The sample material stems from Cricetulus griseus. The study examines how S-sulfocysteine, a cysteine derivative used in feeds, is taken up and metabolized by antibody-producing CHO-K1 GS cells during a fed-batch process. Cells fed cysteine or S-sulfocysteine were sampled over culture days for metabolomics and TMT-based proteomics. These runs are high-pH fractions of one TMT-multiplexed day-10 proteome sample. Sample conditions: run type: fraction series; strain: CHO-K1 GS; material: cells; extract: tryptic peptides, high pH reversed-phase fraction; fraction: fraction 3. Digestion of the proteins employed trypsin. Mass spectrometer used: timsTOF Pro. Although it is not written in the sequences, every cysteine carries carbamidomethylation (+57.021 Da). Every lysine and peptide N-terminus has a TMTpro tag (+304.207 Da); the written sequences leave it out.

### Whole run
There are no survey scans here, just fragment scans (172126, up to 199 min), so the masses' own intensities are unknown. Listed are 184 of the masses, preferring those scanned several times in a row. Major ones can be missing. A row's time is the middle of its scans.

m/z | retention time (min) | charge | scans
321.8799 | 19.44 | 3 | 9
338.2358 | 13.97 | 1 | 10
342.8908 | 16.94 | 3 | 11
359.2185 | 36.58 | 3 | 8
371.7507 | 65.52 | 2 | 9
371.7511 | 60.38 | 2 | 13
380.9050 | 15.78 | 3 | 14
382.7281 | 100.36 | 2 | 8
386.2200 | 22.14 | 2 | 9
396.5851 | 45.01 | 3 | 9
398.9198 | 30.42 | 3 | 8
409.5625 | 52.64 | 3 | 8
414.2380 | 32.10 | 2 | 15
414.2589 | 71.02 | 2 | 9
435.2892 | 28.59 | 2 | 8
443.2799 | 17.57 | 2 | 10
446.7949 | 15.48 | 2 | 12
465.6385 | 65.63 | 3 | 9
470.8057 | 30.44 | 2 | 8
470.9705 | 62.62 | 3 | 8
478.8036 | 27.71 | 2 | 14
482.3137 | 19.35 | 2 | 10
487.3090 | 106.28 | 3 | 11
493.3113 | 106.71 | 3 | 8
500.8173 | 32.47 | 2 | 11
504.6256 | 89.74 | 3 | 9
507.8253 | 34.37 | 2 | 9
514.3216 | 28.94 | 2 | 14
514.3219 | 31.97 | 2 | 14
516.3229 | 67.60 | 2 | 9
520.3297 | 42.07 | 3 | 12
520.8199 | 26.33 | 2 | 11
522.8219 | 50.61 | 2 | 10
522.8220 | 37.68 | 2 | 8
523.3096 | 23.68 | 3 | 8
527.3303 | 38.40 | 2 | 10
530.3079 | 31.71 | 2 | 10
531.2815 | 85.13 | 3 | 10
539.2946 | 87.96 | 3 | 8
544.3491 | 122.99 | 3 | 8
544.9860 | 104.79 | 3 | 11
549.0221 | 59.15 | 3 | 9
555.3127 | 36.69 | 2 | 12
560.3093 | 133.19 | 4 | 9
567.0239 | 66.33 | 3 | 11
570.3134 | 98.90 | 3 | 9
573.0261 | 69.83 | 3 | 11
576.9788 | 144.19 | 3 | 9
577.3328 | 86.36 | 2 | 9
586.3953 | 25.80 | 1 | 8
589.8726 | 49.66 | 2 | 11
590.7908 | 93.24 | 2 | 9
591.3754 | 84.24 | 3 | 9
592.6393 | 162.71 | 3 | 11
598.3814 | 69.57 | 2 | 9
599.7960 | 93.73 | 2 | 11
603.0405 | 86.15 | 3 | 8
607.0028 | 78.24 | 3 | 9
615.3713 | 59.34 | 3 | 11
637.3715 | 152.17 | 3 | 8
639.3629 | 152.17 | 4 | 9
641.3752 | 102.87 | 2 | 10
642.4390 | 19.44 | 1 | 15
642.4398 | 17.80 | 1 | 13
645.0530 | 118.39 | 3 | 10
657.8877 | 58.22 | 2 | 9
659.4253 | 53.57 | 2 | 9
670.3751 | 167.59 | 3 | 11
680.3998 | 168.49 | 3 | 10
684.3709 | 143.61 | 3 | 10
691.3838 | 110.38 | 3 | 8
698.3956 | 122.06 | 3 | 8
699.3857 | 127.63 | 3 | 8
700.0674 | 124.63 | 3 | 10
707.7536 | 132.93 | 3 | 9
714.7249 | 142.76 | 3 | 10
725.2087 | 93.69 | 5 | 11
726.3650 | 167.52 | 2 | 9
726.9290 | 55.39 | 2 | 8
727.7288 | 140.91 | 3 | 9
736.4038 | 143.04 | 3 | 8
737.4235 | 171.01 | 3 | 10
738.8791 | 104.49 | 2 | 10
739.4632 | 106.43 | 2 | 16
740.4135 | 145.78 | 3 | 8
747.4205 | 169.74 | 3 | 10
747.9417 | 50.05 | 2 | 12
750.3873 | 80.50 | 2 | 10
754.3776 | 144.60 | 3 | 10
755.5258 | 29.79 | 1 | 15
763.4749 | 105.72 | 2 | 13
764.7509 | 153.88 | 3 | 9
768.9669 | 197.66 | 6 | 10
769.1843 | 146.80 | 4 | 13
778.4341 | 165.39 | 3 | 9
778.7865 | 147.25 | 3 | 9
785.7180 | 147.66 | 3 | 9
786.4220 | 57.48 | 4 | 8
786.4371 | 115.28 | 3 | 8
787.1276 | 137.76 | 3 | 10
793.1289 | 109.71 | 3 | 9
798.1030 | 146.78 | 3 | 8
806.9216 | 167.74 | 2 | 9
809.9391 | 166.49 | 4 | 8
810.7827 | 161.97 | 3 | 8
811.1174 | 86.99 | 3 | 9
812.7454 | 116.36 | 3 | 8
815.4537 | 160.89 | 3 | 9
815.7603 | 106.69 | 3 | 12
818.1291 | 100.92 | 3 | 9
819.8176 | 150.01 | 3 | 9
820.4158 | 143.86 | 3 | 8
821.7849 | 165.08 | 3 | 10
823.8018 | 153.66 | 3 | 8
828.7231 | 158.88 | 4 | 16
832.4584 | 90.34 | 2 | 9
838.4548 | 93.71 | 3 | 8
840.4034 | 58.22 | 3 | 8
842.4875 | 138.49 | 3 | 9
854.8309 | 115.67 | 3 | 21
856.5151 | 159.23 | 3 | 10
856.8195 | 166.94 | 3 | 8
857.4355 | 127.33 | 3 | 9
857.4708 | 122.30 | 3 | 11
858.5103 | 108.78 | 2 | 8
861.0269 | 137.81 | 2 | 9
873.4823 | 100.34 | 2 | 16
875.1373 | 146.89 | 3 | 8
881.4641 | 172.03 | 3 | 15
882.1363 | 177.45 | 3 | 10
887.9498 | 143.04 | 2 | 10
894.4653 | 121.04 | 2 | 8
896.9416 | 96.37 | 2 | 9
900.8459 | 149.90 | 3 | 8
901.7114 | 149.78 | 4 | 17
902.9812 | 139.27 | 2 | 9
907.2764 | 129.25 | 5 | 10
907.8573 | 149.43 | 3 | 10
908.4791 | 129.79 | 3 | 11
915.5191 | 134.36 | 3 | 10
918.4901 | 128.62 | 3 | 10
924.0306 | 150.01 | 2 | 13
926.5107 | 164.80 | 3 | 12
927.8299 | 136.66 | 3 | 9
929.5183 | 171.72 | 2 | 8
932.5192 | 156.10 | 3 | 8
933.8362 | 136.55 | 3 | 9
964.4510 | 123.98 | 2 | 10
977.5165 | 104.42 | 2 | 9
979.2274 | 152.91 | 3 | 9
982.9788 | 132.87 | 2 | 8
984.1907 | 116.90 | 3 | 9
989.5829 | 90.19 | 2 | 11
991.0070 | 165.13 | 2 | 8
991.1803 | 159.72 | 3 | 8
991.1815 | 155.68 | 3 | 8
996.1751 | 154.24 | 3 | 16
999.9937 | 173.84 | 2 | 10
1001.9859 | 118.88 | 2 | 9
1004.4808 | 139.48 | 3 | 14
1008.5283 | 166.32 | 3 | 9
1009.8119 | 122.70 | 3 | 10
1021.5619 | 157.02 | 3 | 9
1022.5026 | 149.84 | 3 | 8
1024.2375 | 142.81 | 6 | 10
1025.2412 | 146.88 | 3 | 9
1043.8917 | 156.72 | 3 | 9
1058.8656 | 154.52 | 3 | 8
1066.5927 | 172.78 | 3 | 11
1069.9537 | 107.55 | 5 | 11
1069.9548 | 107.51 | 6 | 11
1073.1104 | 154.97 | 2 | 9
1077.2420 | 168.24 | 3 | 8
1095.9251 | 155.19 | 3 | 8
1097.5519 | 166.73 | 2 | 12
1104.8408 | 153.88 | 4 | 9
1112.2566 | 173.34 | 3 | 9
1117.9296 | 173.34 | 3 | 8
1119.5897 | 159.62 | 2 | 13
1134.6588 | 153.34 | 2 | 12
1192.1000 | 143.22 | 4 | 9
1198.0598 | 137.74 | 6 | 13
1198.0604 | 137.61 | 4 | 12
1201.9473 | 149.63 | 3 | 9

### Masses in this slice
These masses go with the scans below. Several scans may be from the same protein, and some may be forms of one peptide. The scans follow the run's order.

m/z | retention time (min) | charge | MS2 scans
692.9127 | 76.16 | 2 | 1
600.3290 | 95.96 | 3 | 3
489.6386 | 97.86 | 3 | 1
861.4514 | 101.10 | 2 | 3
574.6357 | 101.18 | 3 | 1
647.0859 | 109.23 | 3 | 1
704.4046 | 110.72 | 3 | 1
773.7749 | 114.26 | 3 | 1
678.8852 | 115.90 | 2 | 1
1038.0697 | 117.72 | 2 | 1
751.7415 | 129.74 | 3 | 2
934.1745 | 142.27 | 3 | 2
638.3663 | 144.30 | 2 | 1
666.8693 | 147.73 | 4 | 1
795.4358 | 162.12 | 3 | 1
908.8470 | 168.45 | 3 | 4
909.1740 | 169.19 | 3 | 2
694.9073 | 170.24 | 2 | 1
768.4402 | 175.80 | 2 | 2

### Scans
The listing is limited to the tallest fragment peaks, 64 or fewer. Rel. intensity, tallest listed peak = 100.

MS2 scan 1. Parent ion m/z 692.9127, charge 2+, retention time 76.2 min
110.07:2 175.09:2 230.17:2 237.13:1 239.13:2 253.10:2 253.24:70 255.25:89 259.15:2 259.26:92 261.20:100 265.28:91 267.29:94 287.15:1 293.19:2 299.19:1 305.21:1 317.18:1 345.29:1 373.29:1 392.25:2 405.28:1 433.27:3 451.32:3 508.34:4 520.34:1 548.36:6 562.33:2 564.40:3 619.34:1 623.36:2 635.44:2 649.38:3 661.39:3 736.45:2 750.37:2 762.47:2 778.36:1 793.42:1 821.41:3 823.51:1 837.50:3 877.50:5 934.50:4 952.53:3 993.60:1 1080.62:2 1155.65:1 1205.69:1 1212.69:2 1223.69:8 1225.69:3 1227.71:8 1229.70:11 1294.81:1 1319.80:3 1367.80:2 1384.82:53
Hits:
#1 SGVTLDGK (90%)
Source protein: Monofunctional C1-tetrahydrofolate synthase, mitochondrial (Mthfd1l, G3GU10)
Annotation:
tag ion: 305.21
b1: 392.25
y1: 451.32
y2: 508.34
a3: 520.34
y3: 623.36
b4: 649.38
y4: 736.45
b5: 762.47
y5: 837.50
b6: 877.50
b7: 934.50
y7: 993.60
precursor: 1384.82

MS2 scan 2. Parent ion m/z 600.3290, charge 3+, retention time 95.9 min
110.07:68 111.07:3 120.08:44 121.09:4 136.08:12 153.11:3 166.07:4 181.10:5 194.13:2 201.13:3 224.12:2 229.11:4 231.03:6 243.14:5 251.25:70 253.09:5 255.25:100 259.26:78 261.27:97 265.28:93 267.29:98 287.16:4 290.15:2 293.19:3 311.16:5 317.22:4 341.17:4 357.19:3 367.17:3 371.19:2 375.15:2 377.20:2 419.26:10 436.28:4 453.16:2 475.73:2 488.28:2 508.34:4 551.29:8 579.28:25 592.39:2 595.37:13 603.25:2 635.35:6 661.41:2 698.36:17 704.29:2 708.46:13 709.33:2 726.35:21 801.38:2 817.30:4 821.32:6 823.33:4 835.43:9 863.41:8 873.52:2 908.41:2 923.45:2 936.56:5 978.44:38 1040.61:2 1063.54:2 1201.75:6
Hits:
#1 NCFHDILSGK (99%)
Source protein: Monofunctional C1-tetrahydrofolate synthase, mitochondrial (Mthfd1l, G3GU10)
Annotation:
imm. H: 110.07
imm. H 13C: 111.07
imm. F: 120.08
imm. F 13C: 121.09
b1: 419.26
y2: 508.34
a2: 551.29
b2: 579.28
y3: 595.37
a3: 698.36
y4: 708.46
b3-NH3: 709.33
b3: 726.35
b4: 863.41
y6: 936.56
b5: 978.44

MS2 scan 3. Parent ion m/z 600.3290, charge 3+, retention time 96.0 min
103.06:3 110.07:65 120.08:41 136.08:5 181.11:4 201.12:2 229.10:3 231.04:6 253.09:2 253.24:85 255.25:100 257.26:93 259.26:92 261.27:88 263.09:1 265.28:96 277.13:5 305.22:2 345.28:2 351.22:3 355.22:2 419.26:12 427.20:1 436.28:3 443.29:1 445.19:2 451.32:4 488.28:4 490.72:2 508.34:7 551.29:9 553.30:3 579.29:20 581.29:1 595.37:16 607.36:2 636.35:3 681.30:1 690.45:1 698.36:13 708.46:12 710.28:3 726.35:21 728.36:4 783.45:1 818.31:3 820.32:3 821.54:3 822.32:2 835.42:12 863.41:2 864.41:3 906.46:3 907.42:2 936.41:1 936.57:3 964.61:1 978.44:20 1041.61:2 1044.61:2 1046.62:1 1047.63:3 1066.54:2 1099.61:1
Same precursor as scan 2 and at about the same time. Shared peaks include that scan's b2, b3, b4, b5, y2, y3, y4 and y6.
Hits:
#1 NCFHDILSGK (99%)
Source protein: Monofunctional C1-tetrahydrofolate synthase, mitochondrial (Mthfd1l, G3GU10)
Annotation:
imm. H: 110.07
imm. F: 120.08
tag ion: 305.22
b1: 419.26
y1: 451.32
y2: 508.34
a2: 551.29
b2: 579.29
y3: 595.37
y4-H2O: 690.45
a3: 698.36
y4: 708.46
b3: 726.35
y5: 821.54
a4: 835.42
b4: 863.41
y6: 936.57
b5: 978.44

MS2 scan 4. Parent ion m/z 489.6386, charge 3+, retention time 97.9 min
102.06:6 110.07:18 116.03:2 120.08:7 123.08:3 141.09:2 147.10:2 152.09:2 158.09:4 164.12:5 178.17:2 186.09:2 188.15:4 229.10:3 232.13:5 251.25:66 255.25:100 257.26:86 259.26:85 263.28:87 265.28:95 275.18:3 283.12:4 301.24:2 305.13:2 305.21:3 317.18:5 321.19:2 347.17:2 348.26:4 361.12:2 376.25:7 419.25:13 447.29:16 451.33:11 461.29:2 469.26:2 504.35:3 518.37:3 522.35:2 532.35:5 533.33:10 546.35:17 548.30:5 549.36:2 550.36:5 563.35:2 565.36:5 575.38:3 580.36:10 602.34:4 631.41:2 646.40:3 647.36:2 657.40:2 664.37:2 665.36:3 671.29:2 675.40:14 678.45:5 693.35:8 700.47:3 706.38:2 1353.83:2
Hits:
#1 AAVELVEK (85%)
#2 AAEVRANK (5%)
Source protein: Monofunctional C1-tetrahydrofolate synthase, mitochondrial (Mthfd1l, G3GU10)
Annotation (first sequence):
tag ion: 305.21
a1: 348.26
b1: 376.25
b2: 447.29
y5++: 461.29
a3: 518.37
b3: 546.35
y2: 580.36
b4-H2O: 657.40
b4: 675.40

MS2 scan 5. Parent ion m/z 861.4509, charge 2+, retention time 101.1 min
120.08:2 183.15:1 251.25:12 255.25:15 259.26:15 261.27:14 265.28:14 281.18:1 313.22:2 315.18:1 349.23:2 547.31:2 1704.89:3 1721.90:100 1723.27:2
Hits:
#1 GNAPECFVSPLAR (60%)
Source protein: Monofunctional C1-tetrahydrofolate synthase, mitochondrial (Mthfd1l, G3GU10), if the peptide is right
Annotation:
imm. F: 120.08
b3: 547.31
precursor: 1721.90

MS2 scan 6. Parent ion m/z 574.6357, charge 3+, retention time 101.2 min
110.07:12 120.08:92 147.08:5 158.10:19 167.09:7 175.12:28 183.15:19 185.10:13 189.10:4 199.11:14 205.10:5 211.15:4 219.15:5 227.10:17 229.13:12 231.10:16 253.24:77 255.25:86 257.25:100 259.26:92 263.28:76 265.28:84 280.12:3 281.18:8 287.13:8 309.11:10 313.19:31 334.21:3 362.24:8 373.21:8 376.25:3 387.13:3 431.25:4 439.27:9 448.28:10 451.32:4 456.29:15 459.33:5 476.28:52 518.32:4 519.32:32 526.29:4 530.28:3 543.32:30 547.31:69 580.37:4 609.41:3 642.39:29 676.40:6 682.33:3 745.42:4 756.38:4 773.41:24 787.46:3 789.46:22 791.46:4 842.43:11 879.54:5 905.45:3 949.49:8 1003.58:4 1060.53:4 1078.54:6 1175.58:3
Hits:
#1 GNAPECFVSPLAR (99%)
Source protein: Monofunctional C1-tetrahydrofolate synthase, mitochondrial (Mthfd1l, G3GU10)
Annotation:
imm. F: 120.08
y1-NH3: 158.10
y1: 175.12
y2-NH3: 229.13
int(PEC): 387.13
y4-NH3: 439.27
a2: 448.28
y4: 456.29
b2: 476.28
a3: 519.32
y5-NH3: 526.29
b3-NH3: 530.28
y5: 543.32
b3: 547.31
y6: 642.39
a5: 745.42
b5-NH3: 756.38
b5: 773.41
y7: 789.46
y8: 949.49
y9-H2O: 1060.53
y9: 1078.54
y10: 1175.58

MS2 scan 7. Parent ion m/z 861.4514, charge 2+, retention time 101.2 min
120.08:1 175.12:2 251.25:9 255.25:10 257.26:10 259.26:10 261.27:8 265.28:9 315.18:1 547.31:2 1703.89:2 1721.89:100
Hits:
#1 GNAPECFVSPLAR (60%)
Source protein: Monofunctional C1-tetrahydrofolate synthase, mitochondrial (Mthfd1l, G3GU10), if the peptide is right
Annotation:
imm. F: 120.08
y1: 175.12
b3: 547.31
precursor: 1721.89

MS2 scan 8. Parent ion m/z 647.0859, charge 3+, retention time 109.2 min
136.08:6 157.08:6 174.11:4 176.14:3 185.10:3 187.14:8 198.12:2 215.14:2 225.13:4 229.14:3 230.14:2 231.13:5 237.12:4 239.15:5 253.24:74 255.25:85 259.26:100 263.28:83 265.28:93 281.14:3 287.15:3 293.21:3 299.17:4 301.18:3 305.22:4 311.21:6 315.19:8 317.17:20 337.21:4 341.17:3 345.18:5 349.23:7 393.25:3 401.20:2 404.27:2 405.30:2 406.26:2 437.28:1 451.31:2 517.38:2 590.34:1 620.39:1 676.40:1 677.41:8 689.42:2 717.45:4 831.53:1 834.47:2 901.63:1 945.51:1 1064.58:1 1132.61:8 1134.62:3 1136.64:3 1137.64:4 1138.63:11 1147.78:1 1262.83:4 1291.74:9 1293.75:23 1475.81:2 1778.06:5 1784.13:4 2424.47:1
Hits:
#1 VLEALKPEK (90%)
Source protein: Monofunctional C1-tetrahydrofolate synthase, mitochondrial (Mthfd1l, G3GU10)
Annotation:
b1: 404.27
b2: 517.38
y3: 677.41
b4: 717.45
b6: 1262.83

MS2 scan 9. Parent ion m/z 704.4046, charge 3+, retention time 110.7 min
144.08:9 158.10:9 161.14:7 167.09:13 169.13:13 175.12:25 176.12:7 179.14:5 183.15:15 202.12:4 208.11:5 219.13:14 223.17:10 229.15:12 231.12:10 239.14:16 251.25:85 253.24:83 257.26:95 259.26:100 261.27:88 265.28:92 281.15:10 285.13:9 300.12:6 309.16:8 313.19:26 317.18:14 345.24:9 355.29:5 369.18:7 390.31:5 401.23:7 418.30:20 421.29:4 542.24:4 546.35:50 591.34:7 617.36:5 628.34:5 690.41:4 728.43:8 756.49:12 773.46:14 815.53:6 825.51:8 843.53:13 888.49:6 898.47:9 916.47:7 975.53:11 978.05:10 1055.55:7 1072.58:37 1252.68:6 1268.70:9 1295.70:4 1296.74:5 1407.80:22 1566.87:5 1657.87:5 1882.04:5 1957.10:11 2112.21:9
Hits:
#1 LQPLSPVPSDIEISRR (99%)
Source protein: Monofunctional C1-tetrahydrofolate synthase, mitochondrial (Mthfd1l, G3GU10)
Annotation:
y1: 175.12
a1: 390.31
y3-NH3: 401.23
b1: 418.30
b2: 546.35
b4: 756.49
y6: 773.46
a5: 815.53
b5-H2O: 825.51
b5: 843.53
y7: 888.49
y8: 975.53
y9-NH3: 1055.55
y9: 1072.58
y11: 1268.70

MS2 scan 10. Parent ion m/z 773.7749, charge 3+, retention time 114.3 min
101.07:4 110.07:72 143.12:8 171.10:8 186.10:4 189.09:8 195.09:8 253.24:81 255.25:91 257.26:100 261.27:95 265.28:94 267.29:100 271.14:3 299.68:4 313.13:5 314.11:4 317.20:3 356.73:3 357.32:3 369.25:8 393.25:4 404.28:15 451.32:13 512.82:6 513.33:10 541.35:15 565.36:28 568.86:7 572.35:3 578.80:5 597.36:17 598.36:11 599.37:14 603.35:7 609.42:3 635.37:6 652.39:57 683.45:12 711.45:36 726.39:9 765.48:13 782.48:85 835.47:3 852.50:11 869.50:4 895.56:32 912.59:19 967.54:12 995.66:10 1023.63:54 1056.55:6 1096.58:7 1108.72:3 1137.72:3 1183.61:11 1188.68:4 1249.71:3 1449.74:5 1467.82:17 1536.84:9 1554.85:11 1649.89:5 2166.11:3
Hits:
#1 VHGLALQISEDSLSNK (99%)
Source protein: Monofunctional C1-tetrahydrofolate synthase, mitochondrial (Mthfd1l, G3GU10)
Annotation:
imm. H: 110.07
int(HG): 195.09
b3++: 299.68
b1: 404.28
y1: 451.32
b2: 541.35
y2: 565.36
b8++: 568.86
b3: 598.36
y3-NH3: 635.37
y3: 652.39
a4: 683.45
b4: 711.45
y4: 765.48
b5: 782.48
y5-NH3: 835.47
y5: 852.50
b6: 895.56
y6: 967.54
b7: 1023.63
y7: 1096.58
y8: 1183.61
b11: 1467.82
b12-H2O: 1536.84
b12: 1554.85

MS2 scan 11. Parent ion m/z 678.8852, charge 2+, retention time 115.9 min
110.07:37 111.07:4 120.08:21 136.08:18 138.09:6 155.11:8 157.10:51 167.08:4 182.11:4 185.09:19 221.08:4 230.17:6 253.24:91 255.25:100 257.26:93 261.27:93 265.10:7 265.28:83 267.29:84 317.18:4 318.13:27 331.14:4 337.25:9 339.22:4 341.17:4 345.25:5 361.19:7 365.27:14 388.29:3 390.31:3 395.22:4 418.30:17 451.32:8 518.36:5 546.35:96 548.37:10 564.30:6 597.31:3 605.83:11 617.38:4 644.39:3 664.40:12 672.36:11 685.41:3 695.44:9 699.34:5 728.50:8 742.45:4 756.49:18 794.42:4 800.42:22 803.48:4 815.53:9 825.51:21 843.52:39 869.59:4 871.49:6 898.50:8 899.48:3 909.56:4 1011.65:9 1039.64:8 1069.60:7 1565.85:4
Relative to scan 9, the neutral mass is about 754.44 Da lighter. Shared peaks include that scan's b1, b2, b4 and b5.
Hits:
#1 LQPLSPVPSD (99%)
Source protein: Monofunctional C1-tetrahydrofolate synthase, mitochondrial (Mthfd1l, G3GU10)
Annotation:
y2: 221.08
y3: 318.13
a1: 390.31
b1: 418.30
a2: 518.36
b2: 546.35
a4: 728.50
b4: 756.49
a5: 815.53
b5-H2O: 825.51
b5: 843.52
a7: 1011.65
b7: 1039.64

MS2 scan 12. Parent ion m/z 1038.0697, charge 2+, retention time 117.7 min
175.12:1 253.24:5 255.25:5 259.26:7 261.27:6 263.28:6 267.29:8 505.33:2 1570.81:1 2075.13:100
Hits:
#1 SIPGPGSLEVSGTDSIVR (60%)
Source protein: Monofunctional C1-tetrahydrofolate synthase, mitochondrial (Mthfd1l, G3GU10), if the peptide is right
Annotation:
b2: 505.33
y16: 1570.81
precursor: 2075.13

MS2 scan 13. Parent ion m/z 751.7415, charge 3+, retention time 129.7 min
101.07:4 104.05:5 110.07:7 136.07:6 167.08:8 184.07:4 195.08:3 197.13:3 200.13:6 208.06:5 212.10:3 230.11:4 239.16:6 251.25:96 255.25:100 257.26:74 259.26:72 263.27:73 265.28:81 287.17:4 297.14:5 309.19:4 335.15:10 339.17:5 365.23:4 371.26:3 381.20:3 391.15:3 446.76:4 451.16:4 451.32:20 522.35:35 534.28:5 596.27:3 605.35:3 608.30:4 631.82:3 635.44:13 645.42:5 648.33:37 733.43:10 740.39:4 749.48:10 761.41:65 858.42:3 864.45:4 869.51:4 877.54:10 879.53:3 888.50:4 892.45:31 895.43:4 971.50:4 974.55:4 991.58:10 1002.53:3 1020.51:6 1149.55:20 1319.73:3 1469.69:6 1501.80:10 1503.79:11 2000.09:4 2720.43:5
Hits:
#1 GGDNLMQEINQNLAK (99%)
Source protein: Monofunctional C1-tetrahydrofolate synthase, mitochondrial (Mthfd1l, G3GU10)
Annotation:
imm. Q: 101.07
imm. M: 104.05
y1: 451.32
y2: 522.35
b3: 534.28
y3: 635.44
b4: 648.33
y4: 749.48
b5: 761.41
a6: 864.45
y5: 877.54
b6: 892.45
y6-NH3: 974.55
y6: 991.58
b7: 1020.51
b8: 1149.55

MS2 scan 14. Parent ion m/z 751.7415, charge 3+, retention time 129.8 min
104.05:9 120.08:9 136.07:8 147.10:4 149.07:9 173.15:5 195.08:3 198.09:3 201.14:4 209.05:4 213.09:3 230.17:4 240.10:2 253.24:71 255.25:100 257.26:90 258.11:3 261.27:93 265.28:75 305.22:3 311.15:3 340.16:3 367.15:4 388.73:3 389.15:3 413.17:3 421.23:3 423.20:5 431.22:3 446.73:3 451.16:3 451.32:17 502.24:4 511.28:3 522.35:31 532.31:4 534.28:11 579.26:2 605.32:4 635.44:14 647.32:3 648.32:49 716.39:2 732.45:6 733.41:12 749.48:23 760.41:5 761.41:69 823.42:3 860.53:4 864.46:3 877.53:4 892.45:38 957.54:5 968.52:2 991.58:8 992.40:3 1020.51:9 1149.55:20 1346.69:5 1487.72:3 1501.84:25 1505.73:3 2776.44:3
Same precursor as scan 13 and at about the same time. The peaks in common include that scan's b7, b8, y1, y2, y3, y4, y5 and y6.
Hits:
#1 GGDNLMQEINQNLAK (99%)
Source protein: Monofunctional C1-tetrahydrofolate synthase, mitochondrial (Mthfd1l, G3GU10)
Annotation:
imm. M: 104.05
y1: 451.32
y2: 522.35
b3: 534.28
y3: 635.44
b4: 648.32
y4-NH3: 732.45
a5: 733.41
y4: 749.48
b5: 761.41
a6: 864.46
y5: 877.53
b6: 892.45
y6: 991.58
b7: 1020.51
b8: 1149.55

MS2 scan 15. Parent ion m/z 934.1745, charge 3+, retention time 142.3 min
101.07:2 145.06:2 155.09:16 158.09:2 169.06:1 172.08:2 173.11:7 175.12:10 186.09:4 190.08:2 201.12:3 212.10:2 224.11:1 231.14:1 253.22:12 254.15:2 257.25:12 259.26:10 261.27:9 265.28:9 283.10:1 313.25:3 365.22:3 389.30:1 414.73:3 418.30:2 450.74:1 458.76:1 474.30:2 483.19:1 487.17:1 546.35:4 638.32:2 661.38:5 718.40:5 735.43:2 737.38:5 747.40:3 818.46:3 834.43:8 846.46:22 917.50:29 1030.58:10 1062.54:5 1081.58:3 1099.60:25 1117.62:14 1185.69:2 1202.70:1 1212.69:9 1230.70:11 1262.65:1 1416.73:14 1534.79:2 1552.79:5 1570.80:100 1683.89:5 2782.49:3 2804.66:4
Hits:
#1 LQDGQALSIPGPGSLEVSGTDSIVR (99%)
Source protein: Monofunctional C1-tetrahydrofolate synthase, mitochondrial (Mthfd1l, G3GU10)
Annotation:
imm. Q: 101.07
y1-NH3: 158.09
y1: 175.12
int(LS): 201.12
int(GPG): 212.10
int(IPGP): 365.22
b1: 418.30
y4: 474.30
b2: 546.35
b3: 661.38
b4: 718.40
y15++: 737.38
y7: 747.40
y8: 834.43
b5: 846.46
b6: 917.50
b7: 1030.58
y10: 1062.54
b8-H2O: 1099.60
b8: 1117.62
a9: 1202.70
b9-H2O: 1212.69
b9: 1230.70
y12: 1262.65
y14: 1416.73
y16-H2O: 1552.79
y16: 1570.80
y17: 1683.89

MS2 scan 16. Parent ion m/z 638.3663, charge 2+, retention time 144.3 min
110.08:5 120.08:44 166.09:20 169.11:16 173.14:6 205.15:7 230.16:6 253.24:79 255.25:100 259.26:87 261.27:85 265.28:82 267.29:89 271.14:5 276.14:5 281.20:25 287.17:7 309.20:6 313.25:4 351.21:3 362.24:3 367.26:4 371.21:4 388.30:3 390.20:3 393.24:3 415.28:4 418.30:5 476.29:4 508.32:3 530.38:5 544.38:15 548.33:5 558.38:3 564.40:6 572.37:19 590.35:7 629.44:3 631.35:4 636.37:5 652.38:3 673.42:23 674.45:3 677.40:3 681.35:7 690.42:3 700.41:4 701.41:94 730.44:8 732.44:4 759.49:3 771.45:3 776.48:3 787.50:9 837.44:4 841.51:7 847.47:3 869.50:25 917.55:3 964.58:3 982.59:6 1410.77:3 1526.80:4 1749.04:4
Hits:
#1 GPLEPALQF (99%)
Source protein: Monofunctional C1-tetrahydrofolate synthase, mitochondrial (Mthfd1l, G3GU10)
Annotation:
imm. F: 120.08
y1: 166.09
b1: 362.24
y3-NH3: 390.20
a3: 544.38
b3: 572.37
a4: 673.42
b4: 701.41
a6: 841.51
b6: 869.50
b7-H2O: 964.58
b7: 982.59

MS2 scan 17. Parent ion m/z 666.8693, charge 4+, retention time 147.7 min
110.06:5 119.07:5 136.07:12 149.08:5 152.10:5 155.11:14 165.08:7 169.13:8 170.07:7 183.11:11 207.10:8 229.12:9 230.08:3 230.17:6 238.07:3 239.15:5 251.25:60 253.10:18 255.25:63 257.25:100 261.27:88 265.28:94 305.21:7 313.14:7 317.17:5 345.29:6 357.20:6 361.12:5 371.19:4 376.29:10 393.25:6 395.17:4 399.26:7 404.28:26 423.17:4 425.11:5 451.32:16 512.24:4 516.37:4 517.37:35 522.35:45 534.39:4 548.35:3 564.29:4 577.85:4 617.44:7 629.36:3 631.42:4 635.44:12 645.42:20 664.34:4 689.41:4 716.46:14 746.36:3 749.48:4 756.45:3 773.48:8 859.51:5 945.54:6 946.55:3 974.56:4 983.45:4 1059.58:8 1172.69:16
Against scan 13, this peptide measures about 411.25 Da heavier. Shared peaks include that scan's y1, y2, y3 and y4. Moved by the same mass: that scan's b3 to 945.54 (b7 here), b4 to 1059.58 (b8 here).
Hits:
#1 VIQAGGDNLMQEINQNLAK (99%)
Source protein: Monofunctional C1-tetrahydrofolate synthase, mitochondrial (Mthfd1l, G3GU10)
Annotation:
tag ion: 305.21
int(QEI): 371.19
a1: 376.29
b1: 404.28
y1: 451.32
b2: 517.37
y2: 522.35
a3: 617.44
y3: 635.44
b3: 645.42
b4: 716.46
y4: 749.48
b5-NH3: 756.45
b5: 773.48
b7: 945.54
y6-NH3: 974.56
b8: 1059.58

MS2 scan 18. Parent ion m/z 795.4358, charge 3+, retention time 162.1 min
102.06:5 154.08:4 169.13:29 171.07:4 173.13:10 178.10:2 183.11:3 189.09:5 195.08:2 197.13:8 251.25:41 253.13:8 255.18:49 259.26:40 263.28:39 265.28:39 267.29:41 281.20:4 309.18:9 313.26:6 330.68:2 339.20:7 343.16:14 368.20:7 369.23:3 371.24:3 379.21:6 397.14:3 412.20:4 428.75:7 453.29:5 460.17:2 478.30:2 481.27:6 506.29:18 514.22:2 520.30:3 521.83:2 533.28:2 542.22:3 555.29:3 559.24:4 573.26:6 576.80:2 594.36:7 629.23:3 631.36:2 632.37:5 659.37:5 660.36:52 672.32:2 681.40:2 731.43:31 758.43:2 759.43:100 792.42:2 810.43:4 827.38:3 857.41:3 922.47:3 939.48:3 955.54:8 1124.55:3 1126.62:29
Hits:
#1 GGSPGVPVNGLISEENVSLLAA (60%)
Source protein: Monofunctional C1-tetrahydrofolate synthase, mitochondrial (Mthfd1l, G3GU10), if the peptide is right
Annotation:
int(ENV): 343.16
a3: 478.30
int(PVNGL): 481.27
b3: 506.29
a5: 632.37
b5: 660.36
a6: 731.43
b6: 759.43
b8: 955.54
b10: 1126.62

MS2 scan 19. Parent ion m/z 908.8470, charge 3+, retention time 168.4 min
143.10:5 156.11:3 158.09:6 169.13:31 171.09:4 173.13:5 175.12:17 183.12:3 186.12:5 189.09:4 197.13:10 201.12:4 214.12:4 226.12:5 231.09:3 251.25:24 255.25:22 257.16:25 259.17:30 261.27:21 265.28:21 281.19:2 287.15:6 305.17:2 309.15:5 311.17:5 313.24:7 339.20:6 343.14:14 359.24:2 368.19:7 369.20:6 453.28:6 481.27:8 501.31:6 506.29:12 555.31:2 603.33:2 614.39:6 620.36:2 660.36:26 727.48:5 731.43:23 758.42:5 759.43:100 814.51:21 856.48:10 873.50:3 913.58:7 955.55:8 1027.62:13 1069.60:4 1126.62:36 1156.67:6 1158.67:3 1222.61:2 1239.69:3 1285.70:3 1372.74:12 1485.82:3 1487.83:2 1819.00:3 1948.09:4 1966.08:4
Hits:
#1 GGSPGVPVNGLISEENVSLLAAALR (99%)
Source protein: Monofunctional C1-tetrahydrofolate synthase, mitochondrial (Mthfd1l, G3GU10)
Annotation:
y1-NH3: 158.09
int(VP-CO): 169.13
y1: 175.12
int(VP): 197.13
int(PVN): 311.17
y3: 359.24
int(PVNG): 368.19
int(PVNGL): 481.27
y5: 501.31
b3: 506.29
b4: 603.33
y6: 614.39
b5: 660.36
y7: 727.48
a6: 731.43
b6: 759.43
y8: 814.51
b7: 856.48
y9: 913.58
b8: 955.55
y10: 1027.62
b9: 1069.60
b10: 1126.62
y11: 1156.67
b11: 1239.69
y12: 1285.70
y13: 1372.74
y14: 1485.82
y19-H2O: 1948.09
y19: 1966.08

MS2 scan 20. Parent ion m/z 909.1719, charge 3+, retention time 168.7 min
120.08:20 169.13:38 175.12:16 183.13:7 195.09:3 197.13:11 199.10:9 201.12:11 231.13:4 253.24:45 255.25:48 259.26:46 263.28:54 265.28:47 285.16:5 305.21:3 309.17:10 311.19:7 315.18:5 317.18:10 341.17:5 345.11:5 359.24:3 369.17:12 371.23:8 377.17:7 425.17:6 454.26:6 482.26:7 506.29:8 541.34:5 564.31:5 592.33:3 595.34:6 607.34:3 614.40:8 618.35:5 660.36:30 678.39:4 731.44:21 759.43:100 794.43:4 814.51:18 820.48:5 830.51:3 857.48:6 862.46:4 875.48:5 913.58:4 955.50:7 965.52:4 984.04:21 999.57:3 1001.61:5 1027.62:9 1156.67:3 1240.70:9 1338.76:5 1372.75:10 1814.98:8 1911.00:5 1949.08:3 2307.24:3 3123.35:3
Compared with scan 19, the neutral mass is about 0.97 Da heavier. Shared peaks include scan 19's y1, y3, y6, y8, y9, y10, y11 and y13.
Hits:
#1 GGSPGVPVN[+0.9840]GLISEENVSLLAAALR (80%)
Source protein: Monofunctional C1-tetrahydrofolate synthase, mitochondrial (Mthfd1l, G3GU10), if the peptide is right
Annotation:
y1: 175.12
y3: 359.24
int(PVN[+0.9840]G): 369.17
int(GLIS): 371.23
int(PVN[+0.9840]GL): 482.26
b3: 506.29
y6: 614.40
b5: 660.36
a6: 731.44
b6: 759.43
y8: 814.51
y9: 913.58
y19++: 984.04
y10: 1027.62
y11: 1156.67
y13: 1372.75
y19-H2O: 1949.08
y23: 2307.24

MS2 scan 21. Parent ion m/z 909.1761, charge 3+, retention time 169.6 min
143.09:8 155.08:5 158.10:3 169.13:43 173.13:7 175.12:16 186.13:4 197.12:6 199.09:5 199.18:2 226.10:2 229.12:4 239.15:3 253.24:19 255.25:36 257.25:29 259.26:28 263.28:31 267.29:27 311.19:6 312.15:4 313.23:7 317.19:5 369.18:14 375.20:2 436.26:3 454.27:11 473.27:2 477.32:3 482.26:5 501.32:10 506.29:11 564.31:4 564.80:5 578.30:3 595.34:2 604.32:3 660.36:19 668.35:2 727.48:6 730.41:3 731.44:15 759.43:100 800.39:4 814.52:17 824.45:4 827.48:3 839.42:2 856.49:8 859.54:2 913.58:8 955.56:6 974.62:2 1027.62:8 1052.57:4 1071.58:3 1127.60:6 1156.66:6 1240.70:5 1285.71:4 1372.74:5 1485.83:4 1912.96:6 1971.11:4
Relative to scan 19, the neutral mass is about 0.99 Da heavier. Shared peaks include scan 19's y7, y8, y9, y10, y11, y12, y13 and y14. Shifted by that mass: scan 19's b10 to 1127.60, b11 to 1240.70.
Hits:
#1 GGSPGVPVN[+0.9840]GLISEENVSLLAAALR (95%)
Source protein: Monofunctional C1-tetrahydrofolate synthase, mitochondrial (Mthfd1l, G3GU10)
Annotation:
y1: 175.12
int(PVN[+0.9840]): 312.15
int(PVN[+0.9840]G): 369.18
y5: 501.32
b3: 506.29
b5: 660.36
y7: 727.48
a6: 731.44
b6: 759.43
y8: 814.52
b7: 856.49
y9: 913.58
b8: 955.56
y10: 1027.62
b9-H2O: 1052.57
b10: 1127.60
y11: 1156.66
b11: 1240.70
y12: 1285.71
y13: 1372.74
y14: 1485.83

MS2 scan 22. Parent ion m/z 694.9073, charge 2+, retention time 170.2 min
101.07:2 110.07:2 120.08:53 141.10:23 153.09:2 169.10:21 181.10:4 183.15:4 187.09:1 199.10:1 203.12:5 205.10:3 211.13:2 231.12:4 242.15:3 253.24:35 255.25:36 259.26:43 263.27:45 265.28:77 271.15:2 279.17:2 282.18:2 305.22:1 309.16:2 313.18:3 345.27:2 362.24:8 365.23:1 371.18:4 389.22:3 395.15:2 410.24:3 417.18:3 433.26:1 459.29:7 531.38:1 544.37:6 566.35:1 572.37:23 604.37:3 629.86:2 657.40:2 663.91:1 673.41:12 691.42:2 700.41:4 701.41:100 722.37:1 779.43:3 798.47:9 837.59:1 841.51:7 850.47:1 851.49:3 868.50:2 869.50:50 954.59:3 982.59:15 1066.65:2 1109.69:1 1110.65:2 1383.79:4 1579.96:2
Compared with scan 16, the neutral mass is about 113.08 Da heavier. The peaks in common include scan 16's b1, b3, b4, b6 and b7. Moved by the same mass: that scan's y1 to 279.17 (y2 here).
Hits:
#1 GPLEPALQFL (99%)
Source protein: Monofunctional C1-tetrahydrofolate synthase, mitochondrial (Mthfd1l, G3GU10)
Annotation:
imm. Q: 101.07
imm. F: 120.08
int(PA-CO): 141.10
int(PA): 169.10
int(LQ): 242.15
y2: 279.17
int(PAL): 282.18
int(ALQ): 313.18
b1: 362.24
int(PALQ): 410.24
b2: 459.29
a3: 544.37
b3: 572.37
a4: 673.41
b4: 701.41
b5: 798.47
a6: 841.51
b6-H2O: 851.49
b6: 869.50
a7: 954.59
b7: 982.59
b8: 1110.65

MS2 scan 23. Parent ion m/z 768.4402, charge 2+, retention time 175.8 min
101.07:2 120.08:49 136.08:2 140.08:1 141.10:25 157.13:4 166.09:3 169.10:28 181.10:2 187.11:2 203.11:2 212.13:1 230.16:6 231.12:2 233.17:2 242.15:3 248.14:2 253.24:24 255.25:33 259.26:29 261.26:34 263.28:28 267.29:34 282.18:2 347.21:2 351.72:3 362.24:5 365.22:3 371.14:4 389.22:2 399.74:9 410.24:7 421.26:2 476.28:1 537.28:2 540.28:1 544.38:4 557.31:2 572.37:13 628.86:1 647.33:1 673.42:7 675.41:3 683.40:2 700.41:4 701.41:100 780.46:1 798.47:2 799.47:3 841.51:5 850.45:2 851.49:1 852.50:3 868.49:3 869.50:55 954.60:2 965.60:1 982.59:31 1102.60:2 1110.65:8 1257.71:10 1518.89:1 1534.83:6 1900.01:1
Compared with scan 22, the neutral mass is about 147.07 Da heavier. The peaks in common include that scan's b1, b3, b4, b5, b6, b7 and b8.
Hits:
#1 GPLEPALQFLF (99%)
Source protein: Monofunctional C1-tetrahydrofolate synthase, mitochondrial (Mthfd1l, G3GU10)
Annotation:
imm. F: 120.08
y1: 166.09
int(PAL): 282.18
b1: 362.24
int(LQF): 389.22
int(PALQ): 410.24
a3: 544.38
b3: 572.37
a4: 673.42
b4-H2O: 683.40
b4: 701.41
b5-H2O: 780.46
b5: 798.47
a6: 841.51
b6-H2O: 851.49
b6: 869.50
a7: 954.60
b7: 982.59
b8: 1110.65
b9: 1257.71

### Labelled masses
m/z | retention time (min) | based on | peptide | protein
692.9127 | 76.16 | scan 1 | SGVTLDGK | Mthfd1l
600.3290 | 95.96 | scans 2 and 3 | NCFHDILSGK | Mthfd1l
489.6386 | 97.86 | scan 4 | AAVELVEK | Mthfd1l
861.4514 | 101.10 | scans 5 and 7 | GNAPECFVSPLAR (uncertain) | Mthfd1l, if the peptide is right
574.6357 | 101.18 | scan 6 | GNAPECFVSPLAR | Mthfd1l
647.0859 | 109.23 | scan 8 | VLEALKPEK | Mthfd1l
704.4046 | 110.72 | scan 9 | LQPLSPVPSDIEISRR | Mthfd1l
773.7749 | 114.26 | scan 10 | VHGLALQISEDSLSNK | Mthfd1l
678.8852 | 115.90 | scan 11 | LQPLSPVPSD | Mthfd1l
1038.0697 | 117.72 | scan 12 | SIPGPGSLEVSGTDSIVR (uncertain) | Mthfd1l, if the peptide is right
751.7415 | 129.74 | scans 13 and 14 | GGDNLMQEINQNLAK | Mthfd1l
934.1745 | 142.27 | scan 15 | LQDGQALSIPGPGSLEVSGTDSIVR | Mthfd1l
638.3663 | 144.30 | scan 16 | GPLEPALQF | Mthfd1l
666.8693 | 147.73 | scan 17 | VIQAGGDNLMQEINQNLAK | Mthfd1l
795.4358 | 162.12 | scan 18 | GGSPGVPVNGLISEENVSLLAA (uncertain) | Mthfd1l, if the peptide is right
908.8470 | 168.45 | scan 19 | GGSPGVPVNGLISEENVSLLAAALR | Mthfd1l
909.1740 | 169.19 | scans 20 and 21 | GGSPGVPVN[+0.9840]GLISEENVSLLAAALR | Mthfd1l
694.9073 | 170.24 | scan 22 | GPLEPALQFL | Mthfd1l
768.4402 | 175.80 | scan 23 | GPLEPALQFLF | Mthfd1l

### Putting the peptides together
- Scans 1, 2, 3, 4, 6, 8, 9, 10, 11, 13, 14, 15, 16, 17, 19, 21, 22 and 23: 15 peptides of Monofunctional C1-tetrahydrofolate synthase, mitochondrial (Mthfd1l, G3GU10). These scans cover residues 49-73, 99-117, 150-174, 190-218, 227-237, 287-296, 299-323 and 350-365 of its 975 residues. Scans 5, 7, 12, 18 and 20 may belong here too.